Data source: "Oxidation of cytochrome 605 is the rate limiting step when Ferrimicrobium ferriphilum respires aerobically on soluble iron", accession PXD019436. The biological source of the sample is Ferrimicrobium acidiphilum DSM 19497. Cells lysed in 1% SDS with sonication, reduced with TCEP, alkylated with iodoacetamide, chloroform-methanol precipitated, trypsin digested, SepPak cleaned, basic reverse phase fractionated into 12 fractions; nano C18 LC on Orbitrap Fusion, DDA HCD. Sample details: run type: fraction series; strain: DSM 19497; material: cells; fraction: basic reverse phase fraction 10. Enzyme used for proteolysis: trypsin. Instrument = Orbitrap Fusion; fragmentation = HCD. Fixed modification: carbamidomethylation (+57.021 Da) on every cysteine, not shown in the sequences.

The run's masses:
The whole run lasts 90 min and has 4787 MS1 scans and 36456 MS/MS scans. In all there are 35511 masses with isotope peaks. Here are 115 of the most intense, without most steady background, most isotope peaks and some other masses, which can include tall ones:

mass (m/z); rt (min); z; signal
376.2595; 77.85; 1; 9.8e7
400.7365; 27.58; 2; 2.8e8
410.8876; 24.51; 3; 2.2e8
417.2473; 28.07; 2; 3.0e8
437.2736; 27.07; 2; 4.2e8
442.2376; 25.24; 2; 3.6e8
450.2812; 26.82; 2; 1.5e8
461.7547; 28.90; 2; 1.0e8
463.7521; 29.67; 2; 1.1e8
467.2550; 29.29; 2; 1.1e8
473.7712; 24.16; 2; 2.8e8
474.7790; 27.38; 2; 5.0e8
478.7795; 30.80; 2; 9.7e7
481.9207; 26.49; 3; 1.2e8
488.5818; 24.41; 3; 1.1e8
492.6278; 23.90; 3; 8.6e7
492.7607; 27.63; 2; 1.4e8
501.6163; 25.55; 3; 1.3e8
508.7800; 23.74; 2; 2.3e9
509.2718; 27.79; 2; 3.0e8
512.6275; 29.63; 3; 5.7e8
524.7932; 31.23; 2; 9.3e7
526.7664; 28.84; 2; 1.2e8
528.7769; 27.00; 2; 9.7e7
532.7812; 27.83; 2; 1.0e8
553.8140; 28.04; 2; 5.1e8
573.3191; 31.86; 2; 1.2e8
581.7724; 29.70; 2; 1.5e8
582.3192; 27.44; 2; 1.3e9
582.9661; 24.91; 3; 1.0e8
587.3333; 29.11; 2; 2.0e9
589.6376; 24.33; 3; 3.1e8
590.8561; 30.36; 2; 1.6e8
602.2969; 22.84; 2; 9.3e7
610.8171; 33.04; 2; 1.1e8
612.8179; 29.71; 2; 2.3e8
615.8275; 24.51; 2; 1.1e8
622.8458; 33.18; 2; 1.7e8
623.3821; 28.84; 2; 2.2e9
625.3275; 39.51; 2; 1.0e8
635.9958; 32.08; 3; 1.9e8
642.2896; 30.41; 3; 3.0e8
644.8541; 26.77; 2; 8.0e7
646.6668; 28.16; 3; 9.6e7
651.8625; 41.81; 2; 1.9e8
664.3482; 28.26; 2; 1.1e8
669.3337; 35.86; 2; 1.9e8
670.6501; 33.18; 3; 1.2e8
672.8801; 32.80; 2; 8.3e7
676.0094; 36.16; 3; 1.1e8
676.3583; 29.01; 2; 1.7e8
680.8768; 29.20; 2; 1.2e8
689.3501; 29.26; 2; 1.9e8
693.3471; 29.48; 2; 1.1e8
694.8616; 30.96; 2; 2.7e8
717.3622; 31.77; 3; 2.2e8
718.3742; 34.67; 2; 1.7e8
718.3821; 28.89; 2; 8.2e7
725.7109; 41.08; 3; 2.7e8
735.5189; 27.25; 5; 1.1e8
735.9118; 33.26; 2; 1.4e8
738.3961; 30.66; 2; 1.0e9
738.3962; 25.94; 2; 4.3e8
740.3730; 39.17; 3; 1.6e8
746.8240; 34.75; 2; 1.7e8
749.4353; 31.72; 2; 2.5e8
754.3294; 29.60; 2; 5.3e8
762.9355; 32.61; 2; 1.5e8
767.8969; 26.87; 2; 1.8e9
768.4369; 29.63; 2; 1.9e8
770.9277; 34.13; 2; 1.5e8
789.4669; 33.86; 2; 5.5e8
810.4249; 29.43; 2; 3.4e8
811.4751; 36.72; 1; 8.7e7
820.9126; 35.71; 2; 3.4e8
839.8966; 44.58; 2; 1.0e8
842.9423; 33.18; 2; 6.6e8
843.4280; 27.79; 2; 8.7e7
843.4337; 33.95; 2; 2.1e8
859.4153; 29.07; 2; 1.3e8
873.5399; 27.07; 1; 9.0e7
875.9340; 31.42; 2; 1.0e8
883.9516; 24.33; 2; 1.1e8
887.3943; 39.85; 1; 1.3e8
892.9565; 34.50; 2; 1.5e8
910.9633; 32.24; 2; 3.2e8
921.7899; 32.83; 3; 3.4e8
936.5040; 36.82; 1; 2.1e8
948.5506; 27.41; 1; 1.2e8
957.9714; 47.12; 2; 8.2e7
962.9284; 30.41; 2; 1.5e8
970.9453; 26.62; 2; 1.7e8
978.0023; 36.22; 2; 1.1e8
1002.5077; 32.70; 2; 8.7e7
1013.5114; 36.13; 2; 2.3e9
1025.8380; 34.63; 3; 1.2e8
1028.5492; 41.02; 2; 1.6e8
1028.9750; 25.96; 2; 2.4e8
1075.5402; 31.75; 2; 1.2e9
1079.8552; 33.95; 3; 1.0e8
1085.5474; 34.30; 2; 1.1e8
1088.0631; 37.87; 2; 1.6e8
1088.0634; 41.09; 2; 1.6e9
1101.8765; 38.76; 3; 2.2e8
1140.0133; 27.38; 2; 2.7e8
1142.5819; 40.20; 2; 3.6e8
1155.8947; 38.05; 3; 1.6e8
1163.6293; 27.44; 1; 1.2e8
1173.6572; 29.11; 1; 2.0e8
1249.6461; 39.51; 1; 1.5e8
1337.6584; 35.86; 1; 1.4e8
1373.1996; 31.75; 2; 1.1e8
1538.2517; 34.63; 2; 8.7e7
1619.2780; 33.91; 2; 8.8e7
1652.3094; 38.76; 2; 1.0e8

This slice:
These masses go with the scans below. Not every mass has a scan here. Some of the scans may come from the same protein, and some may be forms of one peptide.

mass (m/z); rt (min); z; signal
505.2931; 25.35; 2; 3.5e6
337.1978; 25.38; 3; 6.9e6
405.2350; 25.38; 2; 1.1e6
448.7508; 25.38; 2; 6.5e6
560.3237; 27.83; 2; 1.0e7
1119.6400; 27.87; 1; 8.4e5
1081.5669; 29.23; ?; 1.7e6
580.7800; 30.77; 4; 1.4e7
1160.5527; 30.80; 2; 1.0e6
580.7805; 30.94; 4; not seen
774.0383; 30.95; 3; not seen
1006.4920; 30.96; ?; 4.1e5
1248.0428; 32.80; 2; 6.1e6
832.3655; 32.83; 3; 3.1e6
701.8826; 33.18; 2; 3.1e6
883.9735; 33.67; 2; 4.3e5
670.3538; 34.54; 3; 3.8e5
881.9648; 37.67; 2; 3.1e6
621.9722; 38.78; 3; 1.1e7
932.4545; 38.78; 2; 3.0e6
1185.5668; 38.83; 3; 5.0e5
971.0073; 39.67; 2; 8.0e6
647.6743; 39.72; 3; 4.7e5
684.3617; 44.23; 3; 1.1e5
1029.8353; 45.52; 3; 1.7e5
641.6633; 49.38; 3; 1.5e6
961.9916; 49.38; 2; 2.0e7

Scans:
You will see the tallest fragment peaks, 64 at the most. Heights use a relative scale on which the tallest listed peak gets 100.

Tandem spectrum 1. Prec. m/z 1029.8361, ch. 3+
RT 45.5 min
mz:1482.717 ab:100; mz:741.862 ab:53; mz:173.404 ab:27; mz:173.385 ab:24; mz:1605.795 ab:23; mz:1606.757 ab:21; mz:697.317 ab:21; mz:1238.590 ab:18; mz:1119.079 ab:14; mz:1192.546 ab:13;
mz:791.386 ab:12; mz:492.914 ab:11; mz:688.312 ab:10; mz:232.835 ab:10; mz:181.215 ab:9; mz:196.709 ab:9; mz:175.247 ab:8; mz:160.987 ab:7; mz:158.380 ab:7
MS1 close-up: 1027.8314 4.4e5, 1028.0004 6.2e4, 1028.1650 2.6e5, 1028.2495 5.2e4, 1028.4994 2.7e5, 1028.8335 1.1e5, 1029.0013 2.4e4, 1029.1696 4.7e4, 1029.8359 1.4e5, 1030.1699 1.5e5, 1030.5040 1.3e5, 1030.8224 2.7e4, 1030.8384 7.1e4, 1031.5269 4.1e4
Likeliest peptide: M[+15.9949]VTNELM[+15.9949]GEKLDIVPFSEDVVEYLER
Confidence: 0.60
From: Transcription termination/antitermination protein NusA (nusA, A0A0D8FWS4), if the peptide is right
Annotation:
1238.590	y10
1482.717	y12 +PF
741.862	y12^2
791.386	y13^2 +V
1119.079	y19^2
697.317	b12^2
1605.795	b14 +IV
688.312	b12-H2O^2

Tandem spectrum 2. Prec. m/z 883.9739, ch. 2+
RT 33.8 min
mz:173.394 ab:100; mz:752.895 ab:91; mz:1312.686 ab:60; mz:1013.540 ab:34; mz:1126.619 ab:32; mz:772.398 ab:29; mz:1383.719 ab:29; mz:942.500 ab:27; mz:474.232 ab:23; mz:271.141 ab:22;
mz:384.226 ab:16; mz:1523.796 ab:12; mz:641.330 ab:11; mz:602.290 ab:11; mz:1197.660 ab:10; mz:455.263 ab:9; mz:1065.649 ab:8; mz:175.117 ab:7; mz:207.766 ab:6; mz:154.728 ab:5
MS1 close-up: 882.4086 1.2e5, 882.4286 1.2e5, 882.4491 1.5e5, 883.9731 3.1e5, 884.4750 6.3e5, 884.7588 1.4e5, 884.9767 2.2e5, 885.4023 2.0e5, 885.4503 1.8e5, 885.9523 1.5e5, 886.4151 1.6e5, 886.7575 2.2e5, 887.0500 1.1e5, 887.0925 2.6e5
Likeliest peptide: AAQLAN[+0.9840]ALAGIGIQPSDR
Confidence: 0.99
From: Long-chain-fatty-acid--CoA ligase (FEAC_23600, A0A0D8FRX7)
Annotation:
175.117	y1 +R
474.232	y4 +PSD
602.290	y5 +Q
772.398	y7 +GI
942.500	y9 +GI
1013.540	y10 +A
1126.619	y11 +L
1197.660	y12 +A
1312.686	y13 +N[+0.9840]
1383.719	y14 +A
271.141	b3 +AAQ
384.226	b4 +L
455.263	b5 +A
641.330	b7 +N[+0.9840]A

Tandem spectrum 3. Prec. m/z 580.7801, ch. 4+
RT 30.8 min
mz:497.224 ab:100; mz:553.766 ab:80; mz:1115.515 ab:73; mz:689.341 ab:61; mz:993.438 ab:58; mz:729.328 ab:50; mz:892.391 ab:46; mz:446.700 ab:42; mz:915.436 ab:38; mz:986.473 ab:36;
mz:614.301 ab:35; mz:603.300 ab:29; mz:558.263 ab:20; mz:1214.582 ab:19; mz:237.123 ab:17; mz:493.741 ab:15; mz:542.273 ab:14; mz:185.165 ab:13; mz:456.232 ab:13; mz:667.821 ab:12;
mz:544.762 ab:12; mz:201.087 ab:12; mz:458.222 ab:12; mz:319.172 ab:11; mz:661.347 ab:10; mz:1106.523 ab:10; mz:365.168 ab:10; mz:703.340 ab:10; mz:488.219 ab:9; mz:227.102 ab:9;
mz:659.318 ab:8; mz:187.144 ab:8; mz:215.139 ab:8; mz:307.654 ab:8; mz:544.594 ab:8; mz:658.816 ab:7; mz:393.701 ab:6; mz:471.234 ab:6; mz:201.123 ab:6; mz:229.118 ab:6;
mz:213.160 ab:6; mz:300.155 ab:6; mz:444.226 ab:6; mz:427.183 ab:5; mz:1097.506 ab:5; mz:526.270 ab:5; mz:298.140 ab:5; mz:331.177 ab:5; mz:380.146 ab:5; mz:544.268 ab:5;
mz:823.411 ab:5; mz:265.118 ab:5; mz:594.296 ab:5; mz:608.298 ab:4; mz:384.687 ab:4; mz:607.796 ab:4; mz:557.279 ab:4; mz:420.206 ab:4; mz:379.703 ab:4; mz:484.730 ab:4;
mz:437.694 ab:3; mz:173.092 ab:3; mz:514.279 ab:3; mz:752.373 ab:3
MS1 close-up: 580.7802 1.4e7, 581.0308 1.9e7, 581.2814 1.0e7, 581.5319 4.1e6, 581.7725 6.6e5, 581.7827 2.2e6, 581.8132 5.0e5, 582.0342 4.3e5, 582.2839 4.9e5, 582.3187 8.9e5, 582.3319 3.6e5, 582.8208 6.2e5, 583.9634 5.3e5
Likeliest peptide: YGLHAFPEAEVITYDGTHGSR
Confidence: 0.99
From: Long-chain-fatty-acid--CoA ligase (FEAC_23600, A0A0D8FRX7)
Annotation:
319.172	y3 +GSR
456.232	y4 +H
557.279	y5 +T
614.301	y6 +G
307.654	y6^2
729.328	y7 +D
365.168	y7^2
892.391	y8 +Y
446.700	y8^2
993.438	y9 +T
497.224	y9^2
1106.523	y10 +I
553.766	y10^2
603.300	y11^2 +V
667.821	y12^2 +E
703.340	y13^2 +A
544.594	y15^3 +PE
471.234	b4
542.273	b5 +A
689.341	b6 +F
393.701	b7^2 +P
915.436	b8 +E
458.222	b8^2
986.473	b9 +A
493.741	b9^2
1115.515	b10 +E
558.263	b10^2
1214.582	b11 +V
607.796	b11^2
437.694	y8-H2O^2
488.219	y9-H2O^2
544.762	y10-H2O^2
594.296	y11-H2O^2
658.816	y12-H2O^2
484.730	b9-H2O^2
1097.506	b10-H2O
514.279	a5
661.347	a6
173.092	int. EA-CO
185.165	int. VI-CO
187.144	int. IT-CO
201.087	int. EA
201.123	int. EV-CO
213.160	int. VI
215.139	int. IT
227.102	int. PE
229.118	int. EV
237.123	int. TY-CO
265.118	int. TY
298.140	int. PEA
300.155	int. AEV
380.146	int. TYD
427.183	int. PEAE
608.298	b11^2 iso1
659.318	y12-H2O^2 iso1

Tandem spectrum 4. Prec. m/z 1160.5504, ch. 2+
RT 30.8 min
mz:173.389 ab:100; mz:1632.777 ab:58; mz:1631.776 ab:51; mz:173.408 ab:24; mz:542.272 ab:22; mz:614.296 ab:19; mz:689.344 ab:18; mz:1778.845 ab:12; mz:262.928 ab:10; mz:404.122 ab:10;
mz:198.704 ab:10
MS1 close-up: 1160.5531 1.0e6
Likeliest peptide: YGLHAFPEAEVITYDGTHGSR
Confidence: 0.60
From: Long-chain-fatty-acid--CoA ligase (FEAC_23600, A0A0D8FRX7), if the peptide is right
Annotation:
1631.776	y15
1778.845	y16 +F
542.272	b5
689.344	b6 +F
1632.777	y15 iso1

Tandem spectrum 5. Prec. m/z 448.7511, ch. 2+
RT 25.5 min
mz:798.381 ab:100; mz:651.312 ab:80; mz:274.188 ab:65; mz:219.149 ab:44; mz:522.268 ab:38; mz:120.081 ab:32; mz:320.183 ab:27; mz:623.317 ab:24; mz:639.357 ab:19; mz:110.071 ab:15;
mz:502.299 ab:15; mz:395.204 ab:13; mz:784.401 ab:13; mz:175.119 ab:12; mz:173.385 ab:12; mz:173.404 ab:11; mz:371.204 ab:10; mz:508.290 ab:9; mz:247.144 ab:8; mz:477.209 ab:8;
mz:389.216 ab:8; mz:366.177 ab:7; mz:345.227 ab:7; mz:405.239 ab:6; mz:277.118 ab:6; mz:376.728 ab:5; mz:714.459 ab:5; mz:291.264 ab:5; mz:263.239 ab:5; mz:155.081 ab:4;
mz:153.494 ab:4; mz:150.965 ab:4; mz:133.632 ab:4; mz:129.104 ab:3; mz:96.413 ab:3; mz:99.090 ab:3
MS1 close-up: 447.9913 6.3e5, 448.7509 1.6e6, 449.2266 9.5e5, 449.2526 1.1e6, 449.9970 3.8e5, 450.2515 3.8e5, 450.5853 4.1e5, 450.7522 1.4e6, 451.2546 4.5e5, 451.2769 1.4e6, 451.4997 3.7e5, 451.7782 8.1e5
Likeliest peptide: SGLHIDVR
Confidence: 0.99
From: Transcription termination/antitermination protein NusA (nusA, A0A0D8FWS4)
Annotation:
175.119	y1 +R
274.188	y2 +V
389.216	y3 +D
502.299	y4 +I
639.357	y5 +H
320.183	y5^2
376.728	y6^2 +L
405.239	y7^2 +G
395.204	b4
508.290	b5 +I
623.317	b6 +D
371.204	y3-H2O
366.177	int. HID
110.071	immonium H

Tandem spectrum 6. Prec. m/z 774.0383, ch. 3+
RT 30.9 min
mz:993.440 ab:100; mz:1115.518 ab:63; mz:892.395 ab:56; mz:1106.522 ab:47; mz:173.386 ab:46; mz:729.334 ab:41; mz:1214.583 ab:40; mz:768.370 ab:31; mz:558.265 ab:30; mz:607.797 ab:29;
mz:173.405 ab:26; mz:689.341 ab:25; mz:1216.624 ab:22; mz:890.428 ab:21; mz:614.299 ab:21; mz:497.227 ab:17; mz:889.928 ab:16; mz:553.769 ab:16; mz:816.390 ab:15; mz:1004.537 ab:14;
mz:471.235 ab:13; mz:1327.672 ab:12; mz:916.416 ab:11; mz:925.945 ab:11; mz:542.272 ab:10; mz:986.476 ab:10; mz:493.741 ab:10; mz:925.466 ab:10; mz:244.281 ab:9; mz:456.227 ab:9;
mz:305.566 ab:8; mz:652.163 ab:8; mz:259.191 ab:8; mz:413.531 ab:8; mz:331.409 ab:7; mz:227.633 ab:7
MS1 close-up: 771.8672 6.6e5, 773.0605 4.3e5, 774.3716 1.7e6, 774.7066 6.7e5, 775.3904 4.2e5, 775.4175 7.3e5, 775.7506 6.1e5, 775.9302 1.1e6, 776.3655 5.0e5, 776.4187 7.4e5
The same neutral mass as scan 3, at another charge and at about the same time. Recurring here: scan 3's y4, y6, y7, y8, y9, y9^2, y10 and y10^2.
Likeliest peptide: YGLHAFPEAEVITYDGTHGSR
Confidence: 0.99
From: Long-chain-fatty-acid--CoA ligase (FEAC_23600, A0A0D8FRX7)
Annotation:
456.227	y4
614.299	y6 +GT
729.334	y7 +D
892.395	y8 +Y
993.440	y9 +T
497.227	y9^2
1106.522	y10 +I
553.769	y10^2
816.390	y15^2
889.928	y16^2 +F
471.235	b4
542.272	b5 +A
689.341	b6 +F
986.476	b9 +PEA
493.741	b9^2
1115.518	b10 +E
558.265	b10^2
1214.583	b11 +V
607.797	b11^2
1327.672	b12 +I
768.370	p-NH3^3
890.428	y16^2 iso1

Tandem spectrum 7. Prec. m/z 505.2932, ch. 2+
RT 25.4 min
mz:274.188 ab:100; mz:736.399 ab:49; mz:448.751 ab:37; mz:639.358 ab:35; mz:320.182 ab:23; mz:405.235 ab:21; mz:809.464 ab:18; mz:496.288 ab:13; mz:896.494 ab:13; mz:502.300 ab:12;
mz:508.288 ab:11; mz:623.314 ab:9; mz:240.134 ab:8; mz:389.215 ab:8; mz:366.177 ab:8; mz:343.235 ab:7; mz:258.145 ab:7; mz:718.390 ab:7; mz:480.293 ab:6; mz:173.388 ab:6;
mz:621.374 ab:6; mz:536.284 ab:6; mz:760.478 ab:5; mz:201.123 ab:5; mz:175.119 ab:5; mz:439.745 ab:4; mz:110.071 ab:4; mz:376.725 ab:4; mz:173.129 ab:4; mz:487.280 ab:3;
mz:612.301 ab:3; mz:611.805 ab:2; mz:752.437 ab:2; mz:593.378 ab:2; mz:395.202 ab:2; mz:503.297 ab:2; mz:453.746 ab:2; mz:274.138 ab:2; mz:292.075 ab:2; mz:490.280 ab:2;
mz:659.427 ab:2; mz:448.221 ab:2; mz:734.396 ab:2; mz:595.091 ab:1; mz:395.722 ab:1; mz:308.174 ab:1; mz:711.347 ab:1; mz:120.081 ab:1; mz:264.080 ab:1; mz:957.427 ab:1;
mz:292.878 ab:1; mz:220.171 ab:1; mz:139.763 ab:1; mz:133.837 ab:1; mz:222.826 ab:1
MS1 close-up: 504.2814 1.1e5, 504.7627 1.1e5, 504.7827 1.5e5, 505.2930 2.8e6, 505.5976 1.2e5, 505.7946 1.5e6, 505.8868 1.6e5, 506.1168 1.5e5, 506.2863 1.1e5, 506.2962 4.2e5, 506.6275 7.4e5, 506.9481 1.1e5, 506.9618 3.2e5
Relative to scan 5, this peptide measures about 113.08 Da heavier. The two peak together, so the shorter may have broken off the longer in the ion source. Recurring here: that scan's y1, y2, y3, y4, y5, y5^2, y6^2 and y7^2. Shifted by that mass: scan 5's b4 to 508.288 (b5 here), b5 to 621.374 (b6 here), b6 to 736.399 (b7 here).
Likeliest peptide: LSGLHIDVR
Confidence: 0.99
From: Transcription termination/antitermination protein NusA (nusA, A0A0D8FWS4)
Annotation:
175.119	y1 +R
274.188	y2 +V
389.215	y3 +D
502.300	y4 +I
639.358	y5 +H
320.182	y5^2
752.437	y6 +L
376.725	y6^2
809.464	y7 +G
405.235	y7^2
896.494	y8 +S
448.751	y8^2
201.123	b2 +LS
258.145	b3 +G
508.288	b5 +LH
621.374	b6 +I
736.399	b7 +D
439.745	y8-H2O^2
240.134	b3-H2O
490.280	b5-H2O
718.390	b7-H2O
173.129	a2
480.293	a5
593.378	a6
496.288	p-H2O^2
308.174	int. GLH
366.177	int. HID
395.202	int. SGLH
110.071	immonium H

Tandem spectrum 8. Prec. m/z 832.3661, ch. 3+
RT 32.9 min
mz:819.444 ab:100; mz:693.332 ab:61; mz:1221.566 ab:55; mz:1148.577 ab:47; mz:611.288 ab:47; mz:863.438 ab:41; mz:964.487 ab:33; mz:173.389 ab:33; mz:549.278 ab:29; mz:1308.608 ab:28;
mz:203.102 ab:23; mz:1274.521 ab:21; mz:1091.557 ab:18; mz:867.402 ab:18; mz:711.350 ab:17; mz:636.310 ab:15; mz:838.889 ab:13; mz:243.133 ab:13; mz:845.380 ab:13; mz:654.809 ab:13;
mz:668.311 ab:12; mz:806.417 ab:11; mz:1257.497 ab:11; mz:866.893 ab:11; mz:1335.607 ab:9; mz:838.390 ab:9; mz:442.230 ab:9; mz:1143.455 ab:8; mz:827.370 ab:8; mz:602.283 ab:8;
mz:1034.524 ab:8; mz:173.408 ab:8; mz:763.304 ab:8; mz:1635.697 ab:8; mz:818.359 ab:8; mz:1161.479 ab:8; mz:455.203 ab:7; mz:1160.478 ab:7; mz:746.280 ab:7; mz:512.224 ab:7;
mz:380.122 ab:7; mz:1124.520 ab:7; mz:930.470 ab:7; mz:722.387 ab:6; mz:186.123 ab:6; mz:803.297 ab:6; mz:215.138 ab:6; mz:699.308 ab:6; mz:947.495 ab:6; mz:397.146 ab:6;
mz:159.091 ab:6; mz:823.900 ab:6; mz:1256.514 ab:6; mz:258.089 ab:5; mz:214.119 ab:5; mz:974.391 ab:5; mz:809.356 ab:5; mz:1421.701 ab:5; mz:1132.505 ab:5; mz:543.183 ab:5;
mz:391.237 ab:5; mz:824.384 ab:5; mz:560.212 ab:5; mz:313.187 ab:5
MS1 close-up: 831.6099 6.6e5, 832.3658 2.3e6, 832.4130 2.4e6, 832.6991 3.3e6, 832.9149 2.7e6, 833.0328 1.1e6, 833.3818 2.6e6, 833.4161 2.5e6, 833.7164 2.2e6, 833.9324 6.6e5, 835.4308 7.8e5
Likeliest peptide: GNNGAYDAGPGWNPCTGLGSPYGGR
Confidence: 0.99
From: Pseudomonalisin (pcp4, A0A0D8FTV2)
Annotation:
549.278	y5
636.310	y6 +S
693.332	y7 +G
806.417	y8 +L
863.438	y9 +G
964.487	y10 +T
1124.520	y11 +C
1221.566	y12 +P
611.288	y12^2
1335.607	y13 +N
668.311	y13^2
838.390	y16^2 +PGW
866.893	y17^2 +G
763.304	b8
974.391	b11 +GPG
1160.478	b12 +W
1274.521	b13 +N
602.283	y12-H2O^2
397.146	b5-NH3
560.212	b6-NH3
746.280	b8-NH3
803.297	b9-NH3
1143.455	b12-NH3
1256.514	b13-H2O
1257.497	b13-NH3
258.089	int. PC
455.203	int. PGWN
159.091	immonium W
838.889	y16^2 iso1
867.402	y17^2 iso1
1161.479	b12 iso1
Probable co-eluting peptide: ELLCGGSQPPYAMIK [z=2] - b2 243.133, y3 391.237, y6 722.387, y7 819.444, b8 845.380, y10 1091.557, y11 1148.577, y12 1308.608, y13 1421.701

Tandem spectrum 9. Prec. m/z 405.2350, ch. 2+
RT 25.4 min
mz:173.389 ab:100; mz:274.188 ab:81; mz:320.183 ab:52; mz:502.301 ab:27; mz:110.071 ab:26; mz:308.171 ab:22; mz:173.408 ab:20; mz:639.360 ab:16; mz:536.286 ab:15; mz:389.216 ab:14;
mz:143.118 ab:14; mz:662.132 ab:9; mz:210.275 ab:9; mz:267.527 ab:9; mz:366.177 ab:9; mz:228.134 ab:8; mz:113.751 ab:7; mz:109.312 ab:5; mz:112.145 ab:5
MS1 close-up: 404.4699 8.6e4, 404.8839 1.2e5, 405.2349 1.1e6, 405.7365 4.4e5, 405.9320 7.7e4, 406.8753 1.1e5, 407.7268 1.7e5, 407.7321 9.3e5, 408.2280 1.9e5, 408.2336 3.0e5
Compared with scan 5, the neutral mass is about 87.03 Da lighter. The two peak together, so the shorter may have broken off the longer in the ion source. The peaks in common include scan 5's y2, y3, y4, y5 and y5^2. Moved by the same mass: that scan's b4 to 308.171 (b3 here), b6 to 536.286 (b5 here).
Likeliest peptide: GLHIDVR
Confidence: 0.98
From: Transcription termination/antitermination protein NusA (nusA, A0A0D8FWS4)
Annotation:
274.188	y2 +VR
389.216	y3 +D
502.301	y4 +I
639.360	y5 +H
320.183	y5^2
308.171	b3 +GLH
536.286	b5 +ID
143.118	a2
366.177	int. HID
110.071	immonium H

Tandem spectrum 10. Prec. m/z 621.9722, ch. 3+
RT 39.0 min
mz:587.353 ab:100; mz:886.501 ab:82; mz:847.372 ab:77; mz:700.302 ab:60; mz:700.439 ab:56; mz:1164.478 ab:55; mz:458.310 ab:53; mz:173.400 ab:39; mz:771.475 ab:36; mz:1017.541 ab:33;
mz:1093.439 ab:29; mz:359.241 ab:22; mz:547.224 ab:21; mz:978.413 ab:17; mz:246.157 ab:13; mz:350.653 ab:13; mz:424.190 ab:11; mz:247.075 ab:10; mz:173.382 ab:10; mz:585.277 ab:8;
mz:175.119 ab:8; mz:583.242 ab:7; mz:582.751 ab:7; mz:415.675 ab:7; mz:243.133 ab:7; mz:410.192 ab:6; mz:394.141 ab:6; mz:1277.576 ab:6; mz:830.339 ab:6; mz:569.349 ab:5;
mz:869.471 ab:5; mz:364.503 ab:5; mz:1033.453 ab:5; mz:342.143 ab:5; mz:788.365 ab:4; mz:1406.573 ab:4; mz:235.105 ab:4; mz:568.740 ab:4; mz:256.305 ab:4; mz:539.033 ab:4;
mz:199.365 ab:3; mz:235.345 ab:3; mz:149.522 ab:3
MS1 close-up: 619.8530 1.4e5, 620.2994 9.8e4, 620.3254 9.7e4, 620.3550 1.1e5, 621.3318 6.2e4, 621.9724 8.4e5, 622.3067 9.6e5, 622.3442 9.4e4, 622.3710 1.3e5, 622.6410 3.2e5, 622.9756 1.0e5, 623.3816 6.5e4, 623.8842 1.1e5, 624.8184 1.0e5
Likeliest peptide: ARDNQDFMDALEVIAR
Confidence: 0.99
From: Transcription termination/antitermination protein NusA (nusA, A0A0D8FWS4)
Annotation:
175.119	y1 +R
246.157	y2 +A
359.241	y3 +I
458.310	y4 +V
587.353	y5 +E
700.439	y6 +L
771.475	y7 +A
886.501	y8 +D
1017.541	y9 +M
585.277	b5
700.302	b6 +D
350.653	b6^2
847.372	b7 +F
424.190	b7^2
978.413	b8 +M
1093.439	b9 +D
547.224	b9^2
1164.478	b10 +A
869.471	y8-NH3
342.143	b6-NH3^2
830.339	b7-NH3
415.675	b7-NH3^2
243.133	int. LE
247.075	int. MD
394.141	int. DFM

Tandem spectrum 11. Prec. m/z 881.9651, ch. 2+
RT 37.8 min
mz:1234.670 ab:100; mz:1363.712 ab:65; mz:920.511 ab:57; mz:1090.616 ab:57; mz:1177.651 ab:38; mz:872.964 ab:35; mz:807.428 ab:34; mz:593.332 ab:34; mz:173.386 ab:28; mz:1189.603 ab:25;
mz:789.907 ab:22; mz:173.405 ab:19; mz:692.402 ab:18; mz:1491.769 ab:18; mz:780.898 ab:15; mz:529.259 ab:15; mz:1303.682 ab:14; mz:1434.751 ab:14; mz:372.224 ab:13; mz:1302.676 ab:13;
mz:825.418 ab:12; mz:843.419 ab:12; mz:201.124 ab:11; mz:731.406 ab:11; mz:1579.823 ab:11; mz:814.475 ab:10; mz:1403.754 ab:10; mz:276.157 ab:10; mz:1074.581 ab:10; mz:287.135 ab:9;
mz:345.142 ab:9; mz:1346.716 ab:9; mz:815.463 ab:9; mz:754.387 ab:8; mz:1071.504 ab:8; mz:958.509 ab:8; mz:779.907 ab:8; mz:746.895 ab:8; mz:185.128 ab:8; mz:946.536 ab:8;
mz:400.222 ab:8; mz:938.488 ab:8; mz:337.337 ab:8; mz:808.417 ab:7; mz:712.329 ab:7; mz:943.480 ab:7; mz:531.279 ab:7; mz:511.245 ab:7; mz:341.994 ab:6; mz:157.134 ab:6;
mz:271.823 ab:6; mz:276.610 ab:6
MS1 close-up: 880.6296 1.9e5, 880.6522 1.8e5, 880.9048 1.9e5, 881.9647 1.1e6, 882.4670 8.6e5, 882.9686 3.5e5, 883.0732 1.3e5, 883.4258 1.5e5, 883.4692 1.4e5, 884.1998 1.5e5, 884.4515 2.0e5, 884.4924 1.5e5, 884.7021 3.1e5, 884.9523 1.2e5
Likeliest peptide: LASGAEGSGIIDVGFLEK
Confidence: 0.99
From: Phosphorylated carbohydrates phosphatase (FEAC_25140, A0A0D8FU21)
Annotation:
276.157	y2 +EK
593.332	y5 +GFL
692.402	y6 +V
807.428	y7 +D
920.511	y8 +I
1090.616	y10 +GI
1177.651	y11 +S
1234.670	y12 +G
1363.712	y13 +E
1434.751	y14 +A
1491.769	y15 +G
789.907	y16^2 +S
825.418	y17^2 +A
185.128	b2 +LA
400.222	b5 +SGA
529.259	b6 +E
843.419	b10
780.898	y16-H2O^2
712.329	b9-H2O
938.488	b11-H2O
157.134	a2
372.224	a5
872.964	p-H2O^2
287.135	int. ASGA
345.142	int. SGAE

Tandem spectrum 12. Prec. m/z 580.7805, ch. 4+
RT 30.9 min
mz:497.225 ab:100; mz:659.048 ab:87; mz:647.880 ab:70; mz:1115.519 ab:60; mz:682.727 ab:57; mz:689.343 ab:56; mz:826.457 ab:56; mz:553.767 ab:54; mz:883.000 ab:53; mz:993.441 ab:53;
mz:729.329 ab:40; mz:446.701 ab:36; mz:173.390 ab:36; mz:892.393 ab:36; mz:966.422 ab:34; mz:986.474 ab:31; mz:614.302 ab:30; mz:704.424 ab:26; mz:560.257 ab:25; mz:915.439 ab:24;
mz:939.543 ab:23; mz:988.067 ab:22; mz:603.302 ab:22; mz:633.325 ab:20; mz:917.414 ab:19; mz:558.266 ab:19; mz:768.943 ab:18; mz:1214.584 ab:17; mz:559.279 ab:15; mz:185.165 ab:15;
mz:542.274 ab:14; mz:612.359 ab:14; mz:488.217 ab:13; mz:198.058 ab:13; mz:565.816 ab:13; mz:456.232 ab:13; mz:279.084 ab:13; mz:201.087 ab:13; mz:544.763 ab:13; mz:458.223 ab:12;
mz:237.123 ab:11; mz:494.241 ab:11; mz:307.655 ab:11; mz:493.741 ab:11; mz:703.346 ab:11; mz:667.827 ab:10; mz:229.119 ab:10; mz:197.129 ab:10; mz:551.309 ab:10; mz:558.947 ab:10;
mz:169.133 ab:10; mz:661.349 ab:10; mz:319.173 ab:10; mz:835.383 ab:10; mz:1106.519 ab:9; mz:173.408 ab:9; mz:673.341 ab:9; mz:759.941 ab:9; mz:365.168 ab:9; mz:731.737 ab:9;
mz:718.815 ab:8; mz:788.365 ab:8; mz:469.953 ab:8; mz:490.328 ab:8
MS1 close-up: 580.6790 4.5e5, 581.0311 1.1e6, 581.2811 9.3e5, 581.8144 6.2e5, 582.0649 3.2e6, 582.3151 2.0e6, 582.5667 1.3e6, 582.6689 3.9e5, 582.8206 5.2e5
Same neutral mass as scan 6, at another charge and at about the same time. Recurring here: scan 6's y4, y6, y7, y8, y9, y9^2, y10 and y10^2.
Likeliest peptide: YGLHAFPEAEVITYDGTHGSR
Confidence: 0.99
From: Long-chain-fatty-acid--CoA ligase (FEAC_23600, A0A0D8FRX7)
Annotation:
319.173	y3 +GSR
456.232	y4 +H
614.302	y6 +GT
307.655	y6^2
729.329	y7 +D
365.168	y7^2
892.393	y8 +Y
446.701	y8^2
993.441	y9 +T
497.225	y9^2
1106.519	y10 +I
553.767	y10^2
603.302	y11^2 +V
667.827	y12^2 +E
703.346	y13^2 +A
542.274	b5
689.343	b6 +F
915.439	b8 +PE
458.223	b8^2
986.474	b9 +A
493.741	b9^2
1115.519	b10 +E
558.266	b10^2
1214.584	b11 +V
488.217	y9-H2O^2
544.763	y10-H2O^2
661.349	a6
201.087	int. EA
229.119	int. EV
494.241	b9^2 iso1

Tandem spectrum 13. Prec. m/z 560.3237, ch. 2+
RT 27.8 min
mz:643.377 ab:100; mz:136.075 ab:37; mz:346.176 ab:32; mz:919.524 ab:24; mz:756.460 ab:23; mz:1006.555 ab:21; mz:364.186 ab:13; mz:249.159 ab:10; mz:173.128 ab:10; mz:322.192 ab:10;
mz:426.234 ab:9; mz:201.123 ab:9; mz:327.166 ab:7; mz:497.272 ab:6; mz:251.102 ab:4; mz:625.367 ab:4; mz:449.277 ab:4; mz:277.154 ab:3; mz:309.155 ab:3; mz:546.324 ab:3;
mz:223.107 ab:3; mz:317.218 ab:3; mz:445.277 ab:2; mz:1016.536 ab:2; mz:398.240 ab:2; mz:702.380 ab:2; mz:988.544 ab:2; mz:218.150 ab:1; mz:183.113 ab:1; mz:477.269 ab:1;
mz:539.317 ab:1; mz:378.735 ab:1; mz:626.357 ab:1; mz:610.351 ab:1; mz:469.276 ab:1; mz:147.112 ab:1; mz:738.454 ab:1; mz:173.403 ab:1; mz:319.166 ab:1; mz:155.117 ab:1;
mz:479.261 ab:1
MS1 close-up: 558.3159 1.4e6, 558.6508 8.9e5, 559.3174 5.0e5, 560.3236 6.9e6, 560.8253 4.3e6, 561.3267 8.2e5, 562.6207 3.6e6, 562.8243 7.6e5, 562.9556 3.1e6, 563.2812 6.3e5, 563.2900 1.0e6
Likeliest peptide: LSYLPTQVAK
Confidence: 0.99
From: Pseudomonalisin (pcp4, A0A0D8FTV2)
Annotation:
147.112	y1 +K
218.150	y2 +A
317.218	y3 +V
445.277	y4 +Q
546.324	y5 +T
643.377	y6 +P
322.192	y6^2
756.460	y7 +L
378.735	y7^2
919.524	y8 +Y
1006.555	y9 +S
201.123	b2 +LS
364.186	b3 +Y
477.269	b4 +L
625.367	y6-H2O
626.357	y6-NH3
738.454	y7-H2O
988.544	y9-H2O
183.113	b2-H2O
346.176	b3-H2O
173.128	a2
449.277	a4
223.107	int. SY-CO
249.159	int. YL-CO
251.102	int. SY
277.154	int. YL
309.155	int. PTQ-H2O
327.166	int. PTQ
426.234	int. PTQV
497.272	int. PTQVA
136.075	immonium Y

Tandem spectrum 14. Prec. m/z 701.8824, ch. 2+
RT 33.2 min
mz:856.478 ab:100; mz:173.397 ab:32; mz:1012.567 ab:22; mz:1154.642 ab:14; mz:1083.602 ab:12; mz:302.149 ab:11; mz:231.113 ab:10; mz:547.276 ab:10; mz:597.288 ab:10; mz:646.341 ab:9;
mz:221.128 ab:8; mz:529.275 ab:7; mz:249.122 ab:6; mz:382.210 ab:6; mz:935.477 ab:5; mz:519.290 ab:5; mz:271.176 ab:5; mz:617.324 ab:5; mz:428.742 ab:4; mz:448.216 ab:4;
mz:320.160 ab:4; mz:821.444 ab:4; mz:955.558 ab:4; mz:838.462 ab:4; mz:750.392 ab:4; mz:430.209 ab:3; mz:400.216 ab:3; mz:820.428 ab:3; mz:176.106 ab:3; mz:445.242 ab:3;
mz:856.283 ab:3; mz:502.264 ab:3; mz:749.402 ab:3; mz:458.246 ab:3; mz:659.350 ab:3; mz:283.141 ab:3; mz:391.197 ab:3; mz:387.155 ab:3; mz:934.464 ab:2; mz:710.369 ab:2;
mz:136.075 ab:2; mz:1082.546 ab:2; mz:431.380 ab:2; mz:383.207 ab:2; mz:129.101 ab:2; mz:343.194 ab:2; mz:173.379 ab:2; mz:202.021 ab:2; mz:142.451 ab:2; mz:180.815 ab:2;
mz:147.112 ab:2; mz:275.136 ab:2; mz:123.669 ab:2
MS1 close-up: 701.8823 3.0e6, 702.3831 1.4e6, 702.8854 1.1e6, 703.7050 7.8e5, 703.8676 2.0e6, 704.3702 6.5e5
Likeliest peptide: FTAAGVPIVGDDIK
Confidence: 0.99
From: Inositol-3-phosphate synthase (ino1, A0A0D8FT57)
Annotation:
147.112	y1 +K
547.276	y5
646.341	y6 +V
428.742	y8^2 +PI
955.558	y9 +V
1012.567	y10 +G
1083.602	y11 +A
1154.642	y12 +A
249.122	b2 +FT
320.160	b3 +A
391.197	b4 +A
448.216	b5 +G
856.478	b9
129.101	y1-H2O
838.462	y8-H2O
231.113	b2-H2O
302.149	b3-H2O
430.209	b5-H2O
529.275	b6-H2O
221.128	a2
597.288	int. PIVGDD

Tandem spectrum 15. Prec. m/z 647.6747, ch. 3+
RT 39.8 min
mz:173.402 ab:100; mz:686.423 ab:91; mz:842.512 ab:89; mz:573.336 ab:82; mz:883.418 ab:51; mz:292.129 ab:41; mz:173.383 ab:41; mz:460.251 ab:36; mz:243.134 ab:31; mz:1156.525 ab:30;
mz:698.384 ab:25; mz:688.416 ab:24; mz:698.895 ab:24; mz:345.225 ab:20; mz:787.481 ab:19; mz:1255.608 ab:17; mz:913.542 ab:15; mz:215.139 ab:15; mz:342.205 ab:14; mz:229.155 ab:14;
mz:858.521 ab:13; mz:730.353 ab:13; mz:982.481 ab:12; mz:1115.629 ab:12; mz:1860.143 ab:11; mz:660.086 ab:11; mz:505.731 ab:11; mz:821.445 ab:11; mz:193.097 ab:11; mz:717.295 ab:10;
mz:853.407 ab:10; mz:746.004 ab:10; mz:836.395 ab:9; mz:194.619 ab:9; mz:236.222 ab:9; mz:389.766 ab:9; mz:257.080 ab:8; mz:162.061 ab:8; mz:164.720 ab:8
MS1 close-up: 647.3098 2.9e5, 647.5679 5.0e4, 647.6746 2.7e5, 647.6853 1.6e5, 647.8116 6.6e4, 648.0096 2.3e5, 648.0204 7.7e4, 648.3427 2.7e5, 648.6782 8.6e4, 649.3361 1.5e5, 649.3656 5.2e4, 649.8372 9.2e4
Likeliest peptide: LEVWDSPNSAGVIIDAVR
Confidence: 0.99
From: Inositol-3-phosphate synthase (ino1, A0A0D8FT57)
Annotation:
345.225	y3 +AVR
460.251	y4 +D
573.336	y5 +I
686.423	y6 +I
842.512	y8 +GV
913.542	y9 +A
243.134	b2 +LE
342.205	b3 +V
730.353	b6 +WDS
1156.525	b11
1255.608	b12 +V
215.139	a2

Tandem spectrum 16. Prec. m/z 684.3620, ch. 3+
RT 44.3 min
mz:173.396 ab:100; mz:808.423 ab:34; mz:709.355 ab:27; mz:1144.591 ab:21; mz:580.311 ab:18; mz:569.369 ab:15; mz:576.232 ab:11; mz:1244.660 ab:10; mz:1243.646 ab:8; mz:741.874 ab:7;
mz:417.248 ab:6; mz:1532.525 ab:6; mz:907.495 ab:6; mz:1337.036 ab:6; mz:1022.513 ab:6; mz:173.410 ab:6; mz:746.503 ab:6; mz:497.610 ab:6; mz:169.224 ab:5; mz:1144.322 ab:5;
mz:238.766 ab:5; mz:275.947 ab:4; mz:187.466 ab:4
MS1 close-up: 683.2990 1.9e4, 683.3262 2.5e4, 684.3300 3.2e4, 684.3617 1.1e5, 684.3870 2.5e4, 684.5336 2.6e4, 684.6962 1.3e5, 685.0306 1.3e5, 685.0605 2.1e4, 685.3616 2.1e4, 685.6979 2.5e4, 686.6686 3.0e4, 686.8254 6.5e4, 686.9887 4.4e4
Likeliest peptide: KLDIVPFSEDVVEYLER
Confidence: 0.90
From: Transcription termination/antitermination protein NusA (nusA, A0A0D8FWS4)
Annotation:
417.248	y3 +LER
580.311	y4 +Y
709.355	y5 +E
808.423	y6 +V
907.495	y7 +V
1022.513	y8 +D
569.369	b5
1144.591	b10
576.232	int. PFSED

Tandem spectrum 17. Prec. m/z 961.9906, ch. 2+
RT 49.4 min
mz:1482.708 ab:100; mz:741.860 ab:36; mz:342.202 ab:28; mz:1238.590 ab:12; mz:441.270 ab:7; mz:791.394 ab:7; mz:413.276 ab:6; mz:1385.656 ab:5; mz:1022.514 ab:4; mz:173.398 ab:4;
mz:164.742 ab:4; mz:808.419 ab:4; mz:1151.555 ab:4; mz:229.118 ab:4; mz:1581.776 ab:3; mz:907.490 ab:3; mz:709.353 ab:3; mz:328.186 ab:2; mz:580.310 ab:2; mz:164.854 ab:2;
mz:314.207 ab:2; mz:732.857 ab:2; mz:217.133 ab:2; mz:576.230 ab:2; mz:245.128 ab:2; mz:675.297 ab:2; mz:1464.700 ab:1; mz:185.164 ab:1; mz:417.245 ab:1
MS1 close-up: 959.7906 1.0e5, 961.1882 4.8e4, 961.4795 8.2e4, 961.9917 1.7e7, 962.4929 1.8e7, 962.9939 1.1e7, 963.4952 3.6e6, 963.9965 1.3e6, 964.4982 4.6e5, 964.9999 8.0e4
Against scan 16, this peptide measures about 128.10 Da lighter. The peaks in common include scan 16's y3, y4, y5, y6, y7 and y8. Shifted by that mass: scan 16's b5 to 441.270 (b4 here).
Likeliest peptide: LDIVPFSEDVVEYLER
Confidence: 0.99
From: Transcription termination/antitermination protein NusA (nusA, A0A0D8FWS4)
Annotation:
417.245	y3 +LER
580.310	y4 +Y
709.353	y5 +E
808.419	y6 +V
907.490	y7 +V
1022.514	y8 +D
1151.555	y9 +E
1238.590	y10 +S
1385.656	y11 +F
1482.708	y12 +P
741.860	y12^2
1581.776	y13 +V
791.394	y13^2
229.118	b2 +LD
342.202	b3 +I
441.270	b4 +V
1464.700	y12-H2O
732.857	y12-H2O^2
314.207	a3
413.276	a4
217.133	int. PF-CO
245.128	int. PF
328.186	int. DIV
576.230	int. PFSED
675.297	int. PFSEDV

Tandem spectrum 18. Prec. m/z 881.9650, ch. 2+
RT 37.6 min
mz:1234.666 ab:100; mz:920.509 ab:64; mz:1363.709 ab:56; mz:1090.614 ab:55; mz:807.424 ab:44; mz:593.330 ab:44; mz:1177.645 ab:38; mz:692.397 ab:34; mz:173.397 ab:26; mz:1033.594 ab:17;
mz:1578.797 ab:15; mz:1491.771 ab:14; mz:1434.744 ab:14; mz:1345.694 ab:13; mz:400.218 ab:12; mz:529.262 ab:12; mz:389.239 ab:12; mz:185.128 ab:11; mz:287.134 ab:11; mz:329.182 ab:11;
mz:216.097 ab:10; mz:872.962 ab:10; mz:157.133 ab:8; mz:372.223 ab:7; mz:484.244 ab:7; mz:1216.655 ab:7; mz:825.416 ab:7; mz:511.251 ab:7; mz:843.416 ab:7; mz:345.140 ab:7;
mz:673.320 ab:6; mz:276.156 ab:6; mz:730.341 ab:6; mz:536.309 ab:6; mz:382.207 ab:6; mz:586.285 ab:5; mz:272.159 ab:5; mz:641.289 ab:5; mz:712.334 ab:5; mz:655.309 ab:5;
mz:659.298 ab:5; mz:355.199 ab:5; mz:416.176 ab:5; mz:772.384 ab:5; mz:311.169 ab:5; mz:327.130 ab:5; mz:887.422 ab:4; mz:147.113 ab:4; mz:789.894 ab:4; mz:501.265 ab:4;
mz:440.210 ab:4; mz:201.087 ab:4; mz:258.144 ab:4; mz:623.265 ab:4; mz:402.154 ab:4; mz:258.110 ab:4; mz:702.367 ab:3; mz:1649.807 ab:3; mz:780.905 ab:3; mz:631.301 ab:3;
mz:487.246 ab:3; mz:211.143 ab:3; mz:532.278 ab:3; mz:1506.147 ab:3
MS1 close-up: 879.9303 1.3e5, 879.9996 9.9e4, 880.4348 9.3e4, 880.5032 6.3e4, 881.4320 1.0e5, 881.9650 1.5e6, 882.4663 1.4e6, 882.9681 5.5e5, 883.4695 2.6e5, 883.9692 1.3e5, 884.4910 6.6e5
The same precursor as scan 11 and at about the same time. Shared peaks include scan 11's y8, y10, y11, y12, y13, y14, y15 and y17^2.
Likeliest peptide: LASGAEGSGIIDVGFLEK
Confidence: 0.99
From: Phosphorylated carbohydrates phosphatase (FEAC_25140, A0A0D8FU21)
Annotation:
147.113	y1 +K
276.156	y2 +E
389.239	y3 +L
536.309	y4 +F
593.330	y5 +G
692.397	y6 +V
807.424	y7 +D
920.509	y8 +I
1033.594	y9 +I
1090.614	y10 +G
1177.645	y11 +S
1234.666	y12 +G
1363.709	y13 +E
1434.744	y14 +A
1491.771	y15 +G
1578.797	y16 +S
825.416	y17^2 +A
185.128	b2 +LA
272.159	b3 +S
329.182	b4 +G
400.218	b5 +A
529.262	b6 +E
586.285	b7 +G
673.320	b8 +S
730.341	b9 +G
843.416	b10 +I
258.144	y2-H2O
1216.655	y12-H2O
1345.694	y13-H2O
780.905	y16-H2O^2
311.169	b4-H2O
382.207	b5-H2O
511.251	b6-H2O
655.309	b8-H2O
157.133	a2
372.223	a5
501.265	a6
872.962	p-H2O^2
201.087	int. AE
216.097	int. ASG
258.110	int. GAE
287.134	int. ASGA
345.140	int. SGAE

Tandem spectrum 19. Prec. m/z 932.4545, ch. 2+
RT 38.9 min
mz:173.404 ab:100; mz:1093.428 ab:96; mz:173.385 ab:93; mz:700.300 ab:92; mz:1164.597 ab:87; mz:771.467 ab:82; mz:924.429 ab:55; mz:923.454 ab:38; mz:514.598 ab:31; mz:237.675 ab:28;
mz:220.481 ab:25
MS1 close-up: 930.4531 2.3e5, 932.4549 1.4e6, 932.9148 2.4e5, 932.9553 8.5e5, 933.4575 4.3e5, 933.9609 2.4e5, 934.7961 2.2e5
The same neutral mass as scan 10, in a different charge state and at about the same time. The peaks in common include that scan's b6, b9 and y7.
Likeliest peptide: ARDNQDFMDALEVIAR
Confidence: 0.60
From: Transcription termination/antitermination protein NusA (nusA, A0A0D8FWS4), if the peptide is right
Annotation:
771.467	y7
1164.597	y10 +FMD
700.300	b6
1093.428	b9 +FMD
923.454	p-H2O^2

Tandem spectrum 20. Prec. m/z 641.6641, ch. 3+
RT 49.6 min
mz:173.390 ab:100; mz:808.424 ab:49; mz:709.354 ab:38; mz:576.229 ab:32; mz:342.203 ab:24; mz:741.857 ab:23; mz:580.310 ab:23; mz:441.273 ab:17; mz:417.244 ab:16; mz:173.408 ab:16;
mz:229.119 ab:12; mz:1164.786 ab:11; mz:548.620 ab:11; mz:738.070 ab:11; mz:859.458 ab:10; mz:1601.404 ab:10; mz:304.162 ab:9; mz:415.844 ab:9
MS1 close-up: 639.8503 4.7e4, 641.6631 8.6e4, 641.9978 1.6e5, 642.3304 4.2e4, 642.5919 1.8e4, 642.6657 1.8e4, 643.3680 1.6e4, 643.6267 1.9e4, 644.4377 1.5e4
The same neutral mass as scan 17, at another charge and at about the same time. Shared peaks include scan 17's b2, b3, b4, y3, y4, y5, y6 and y12^2.
Likeliest peptide: LDIVPFSEDVVEYLER
Confidence: 0.99
From: Transcription termination/antitermination protein NusA (nusA, A0A0D8FWS4)
Annotation:
304.162	y2 +ER
417.244	y3 +L
580.310	y4 +Y
709.354	y5 +E
808.424	y6 +V
741.857	y12^2
229.119	b2 +LD
342.203	b3 +I
441.273	b4 +V
576.229	int. PFSED

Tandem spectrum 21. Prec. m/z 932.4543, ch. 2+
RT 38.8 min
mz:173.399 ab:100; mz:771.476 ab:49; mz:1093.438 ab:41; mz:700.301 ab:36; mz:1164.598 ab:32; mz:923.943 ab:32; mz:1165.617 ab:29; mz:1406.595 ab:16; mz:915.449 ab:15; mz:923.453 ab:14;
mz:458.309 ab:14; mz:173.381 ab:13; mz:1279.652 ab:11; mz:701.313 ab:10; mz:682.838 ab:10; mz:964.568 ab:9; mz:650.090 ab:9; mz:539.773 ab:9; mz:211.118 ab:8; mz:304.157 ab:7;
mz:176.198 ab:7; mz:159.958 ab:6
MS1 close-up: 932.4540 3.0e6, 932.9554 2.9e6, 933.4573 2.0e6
Same neutral mass as scan 10, in a different charge state and at about the same time. Recurring here: scan 10's b6, b9, y4 and y7.
Likeliest peptide: ARDNQDFMDALEVIAR
Confidence: 0.90
From: Transcription termination/antitermination protein NusA (nusA, A0A0D8FWS4)
Annotation:
458.309	y4
771.476	y7 +ALE
1164.598	y10 +FMD
1279.652	y11 +D
700.301	b6
1093.438	b9 +FMD
1406.595	b12 +ALE
211.118	b2-NH3
923.453	p-H2O^2
923.943	p-NH3^2

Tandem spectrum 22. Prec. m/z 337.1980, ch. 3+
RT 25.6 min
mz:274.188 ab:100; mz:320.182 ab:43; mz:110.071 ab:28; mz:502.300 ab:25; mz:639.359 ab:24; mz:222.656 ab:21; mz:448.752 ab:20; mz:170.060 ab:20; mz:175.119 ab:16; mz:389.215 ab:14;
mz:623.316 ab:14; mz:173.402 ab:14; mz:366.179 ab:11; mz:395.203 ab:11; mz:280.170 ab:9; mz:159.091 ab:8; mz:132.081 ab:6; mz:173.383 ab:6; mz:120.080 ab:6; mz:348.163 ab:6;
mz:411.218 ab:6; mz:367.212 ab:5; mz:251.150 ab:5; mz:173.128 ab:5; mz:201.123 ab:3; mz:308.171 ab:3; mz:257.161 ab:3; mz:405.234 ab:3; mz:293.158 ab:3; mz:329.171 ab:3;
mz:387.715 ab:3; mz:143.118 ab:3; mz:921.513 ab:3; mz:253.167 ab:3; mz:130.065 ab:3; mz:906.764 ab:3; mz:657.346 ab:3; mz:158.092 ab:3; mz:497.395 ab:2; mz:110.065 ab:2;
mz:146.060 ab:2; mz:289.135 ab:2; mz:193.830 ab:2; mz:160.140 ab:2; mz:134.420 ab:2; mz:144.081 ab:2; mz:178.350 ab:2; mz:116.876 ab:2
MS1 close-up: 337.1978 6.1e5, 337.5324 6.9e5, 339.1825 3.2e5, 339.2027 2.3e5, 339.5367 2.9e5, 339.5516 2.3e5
The same neutral mass as scan 7, at another charge and at about the same time. Shared peaks include scan 7's y1, y2, y3, y4, y5, y5^2, y7^2 and y8^2.
Likeliest peptide: LSGLHIDVR
Confidence: 0.99
From: Transcription termination/antitermination protein NusA (nusA, A0A0D8FWS4)
Annotation:
175.119	y1 +R
274.188	y2 +V
389.215	y3 +D
502.300	y4 +I
639.359	y5 +H
320.182	y5^2
405.234	y7^2 +GL
448.752	y8^2 +S
201.123	b2 +LS
158.092	y1-NH3
257.161	y2-NH3
173.128	a2
251.150	int. LH
308.171	int. GLH
366.179	int. HID
395.203	int. SGLH
110.071	immonium H

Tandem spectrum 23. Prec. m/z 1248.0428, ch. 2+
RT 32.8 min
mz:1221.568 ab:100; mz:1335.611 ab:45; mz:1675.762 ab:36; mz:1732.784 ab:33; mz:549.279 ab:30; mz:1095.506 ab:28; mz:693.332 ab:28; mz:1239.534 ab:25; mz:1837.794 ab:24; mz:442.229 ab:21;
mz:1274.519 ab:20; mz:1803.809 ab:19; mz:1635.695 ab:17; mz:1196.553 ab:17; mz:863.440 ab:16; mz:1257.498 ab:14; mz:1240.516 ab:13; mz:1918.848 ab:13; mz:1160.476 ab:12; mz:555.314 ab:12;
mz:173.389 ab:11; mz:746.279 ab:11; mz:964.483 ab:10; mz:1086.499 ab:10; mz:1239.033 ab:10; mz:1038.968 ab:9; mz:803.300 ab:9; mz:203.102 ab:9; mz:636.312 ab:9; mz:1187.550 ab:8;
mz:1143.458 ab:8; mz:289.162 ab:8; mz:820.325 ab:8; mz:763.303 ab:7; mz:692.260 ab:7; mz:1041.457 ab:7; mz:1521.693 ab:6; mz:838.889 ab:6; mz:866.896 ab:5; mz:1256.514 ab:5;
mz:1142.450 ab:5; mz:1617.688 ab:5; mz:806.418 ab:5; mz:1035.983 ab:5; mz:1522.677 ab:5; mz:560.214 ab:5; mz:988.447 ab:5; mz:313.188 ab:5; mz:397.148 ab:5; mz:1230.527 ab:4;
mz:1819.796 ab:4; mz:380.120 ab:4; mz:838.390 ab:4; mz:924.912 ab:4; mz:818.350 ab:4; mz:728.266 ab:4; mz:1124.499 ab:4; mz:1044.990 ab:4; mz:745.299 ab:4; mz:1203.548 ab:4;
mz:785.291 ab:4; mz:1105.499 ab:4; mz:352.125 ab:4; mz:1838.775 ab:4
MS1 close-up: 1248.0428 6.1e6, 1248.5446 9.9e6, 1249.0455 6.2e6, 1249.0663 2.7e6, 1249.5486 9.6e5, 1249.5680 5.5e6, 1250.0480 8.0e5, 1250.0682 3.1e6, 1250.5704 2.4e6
Same neutral mass as scan 8, in a different charge state and at about the same time. The peaks in common include scan 8's y7, y8, y9, y10, y12, y13, y16^2 and y17^2.
Likeliest peptide: GNNGAYDAGPGWNPCTGLGSPYGGR
Confidence: 0.99
From: Pseudomonalisin (pcp4, A0A0D8FTV2)
Annotation:
289.162	y3 +GGR
549.279	y5 +PY
636.312	y6 +S
693.332	y7 +G
806.418	y8 +L
863.440	y9 +G
964.483	y10 +T
1221.568	y12 +PC
1335.611	y13 +N
1521.693	y14 +W
1675.762	y16 +PG
838.390	y16^2
1732.784	y17 +G
866.896	y17^2
1803.809	y18 +A
1918.848	y19 +D
1041.457	y20^2 +Y
1105.499	y22^2 +GA
692.260	b7
763.303	b8 +A
820.325	b9 +G
1160.476	b12 +PGW
1274.519	b13 +N
1203.548	y12-H2O
397.148	b5-NH3
560.214	b6-NH3
745.299	b8-H2O
746.279	b8-NH3
803.300	b9-NH3
1143.458	b12-NH3
1256.514	b13-H2O
1257.498	b13-NH3
1239.033	p-H2O^2
1239.534	p-NH3^2
838.889	y16^2 iso1

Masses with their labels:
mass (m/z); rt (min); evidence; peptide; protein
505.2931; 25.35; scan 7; LSGLHIDVR; nusA
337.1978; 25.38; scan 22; LSGLHIDVR; nusA
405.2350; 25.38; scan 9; GLHIDVR; nusA
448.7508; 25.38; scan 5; SGLHIDVR; nusA
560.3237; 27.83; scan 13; LSYLPTQVAK; pcp4
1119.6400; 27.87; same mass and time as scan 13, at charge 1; LSYLPTQVAK; pcp4
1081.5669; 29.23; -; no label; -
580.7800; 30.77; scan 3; YGLHAFPEAEVITYDGTHGSR; Long-chain-fatty-acid--CoA ligase (A0A0D8FRX7)
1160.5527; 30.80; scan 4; YGLHAFPEAEVITYDGTHGSR (uncertain); Long-chain-fatty-acid--CoA ligase (A0A0D8FRX7), if the peptide is right
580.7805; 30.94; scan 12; YGLHAFPEAEVITYDGTHGSR; Long-chain-fatty-acid--CoA ligase (A0A0D8FRX7)
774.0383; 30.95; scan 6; YGLHAFPEAEVITYDGTHGSR; Long-chain-fatty-acid--CoA ligase (A0A0D8FRX7)
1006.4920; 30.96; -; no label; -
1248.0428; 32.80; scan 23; GNNGAYDAGPGWNPCTGLGSPYGGR; pcp4
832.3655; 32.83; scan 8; GNNGAYDAGPGWNPCTGLGSPYGGR; pcp4
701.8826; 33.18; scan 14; FTAAGVPIVGDDIK; ino1
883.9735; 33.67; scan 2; AAQLAN[+0.9840]ALAGIGIQPSDR; Long-chain-fatty-acid--CoA ligase (A0A0D8FRX7)
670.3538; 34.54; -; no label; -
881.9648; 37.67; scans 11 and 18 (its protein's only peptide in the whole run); LASGAEGSGIIDVGFLEK; Phosphorylated carbohydrates phosphatase (A0A0D8FU21) (rests on one peptide)
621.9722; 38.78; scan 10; ARDNQDFMDALEVIAR; nusA
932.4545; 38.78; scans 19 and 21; ARDNQDFMDALEVIAR; nusA
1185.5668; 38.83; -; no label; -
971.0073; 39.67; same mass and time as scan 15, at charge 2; LEVWDSPNSAGVIIDAVR; ino1
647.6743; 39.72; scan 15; LEVWDSPNSAGVIIDAVR; ino1
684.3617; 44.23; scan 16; KLDIVPFSEDVVEYLER; nusA
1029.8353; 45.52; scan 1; M[+15.9949]VTNELM[+15.9949]GEKLDIVPFSEDVVEYLER (uncertain); nusA, if the peptide is right
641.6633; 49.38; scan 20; LDIVPFSEDVVEYLER; nusA
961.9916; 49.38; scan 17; LDIVPFSEDVVEYLER; nusA

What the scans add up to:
- Scans 2, 3, 6 and 12: 2 peptides of Long-chain-fatty-acid--CoA ligase (FEAC_23600, A0A0D8FRX7). These scans cover residues 20-40 and 50-67 of its 557 residues. Scan 4 may belong here too.
- Scans 5, 7, 9, 10, 16, 17, 20, 21 and 22: 6 peptides of Transcription termination/antitermination protein NusA (nusA, A0A0D8FWS4). These scans cover residues 2-17, 250-266 and 311-319 of its 387 residues. Scans 1 and 19 may belong here too.
- Scans 8, 13 and 23: 2 peptides of Pseudomonalisin (pcp4, A0A0D8FTV2). These scans cover residues 130-139 and 453-477 of its 483 residues.
- Scans 14 and 15: 2 peptides of Inositol-3-phosphate synthase (ino1, A0A0D8FT57). These scans cover residues 174-187 and 294-311 of its 357 residues.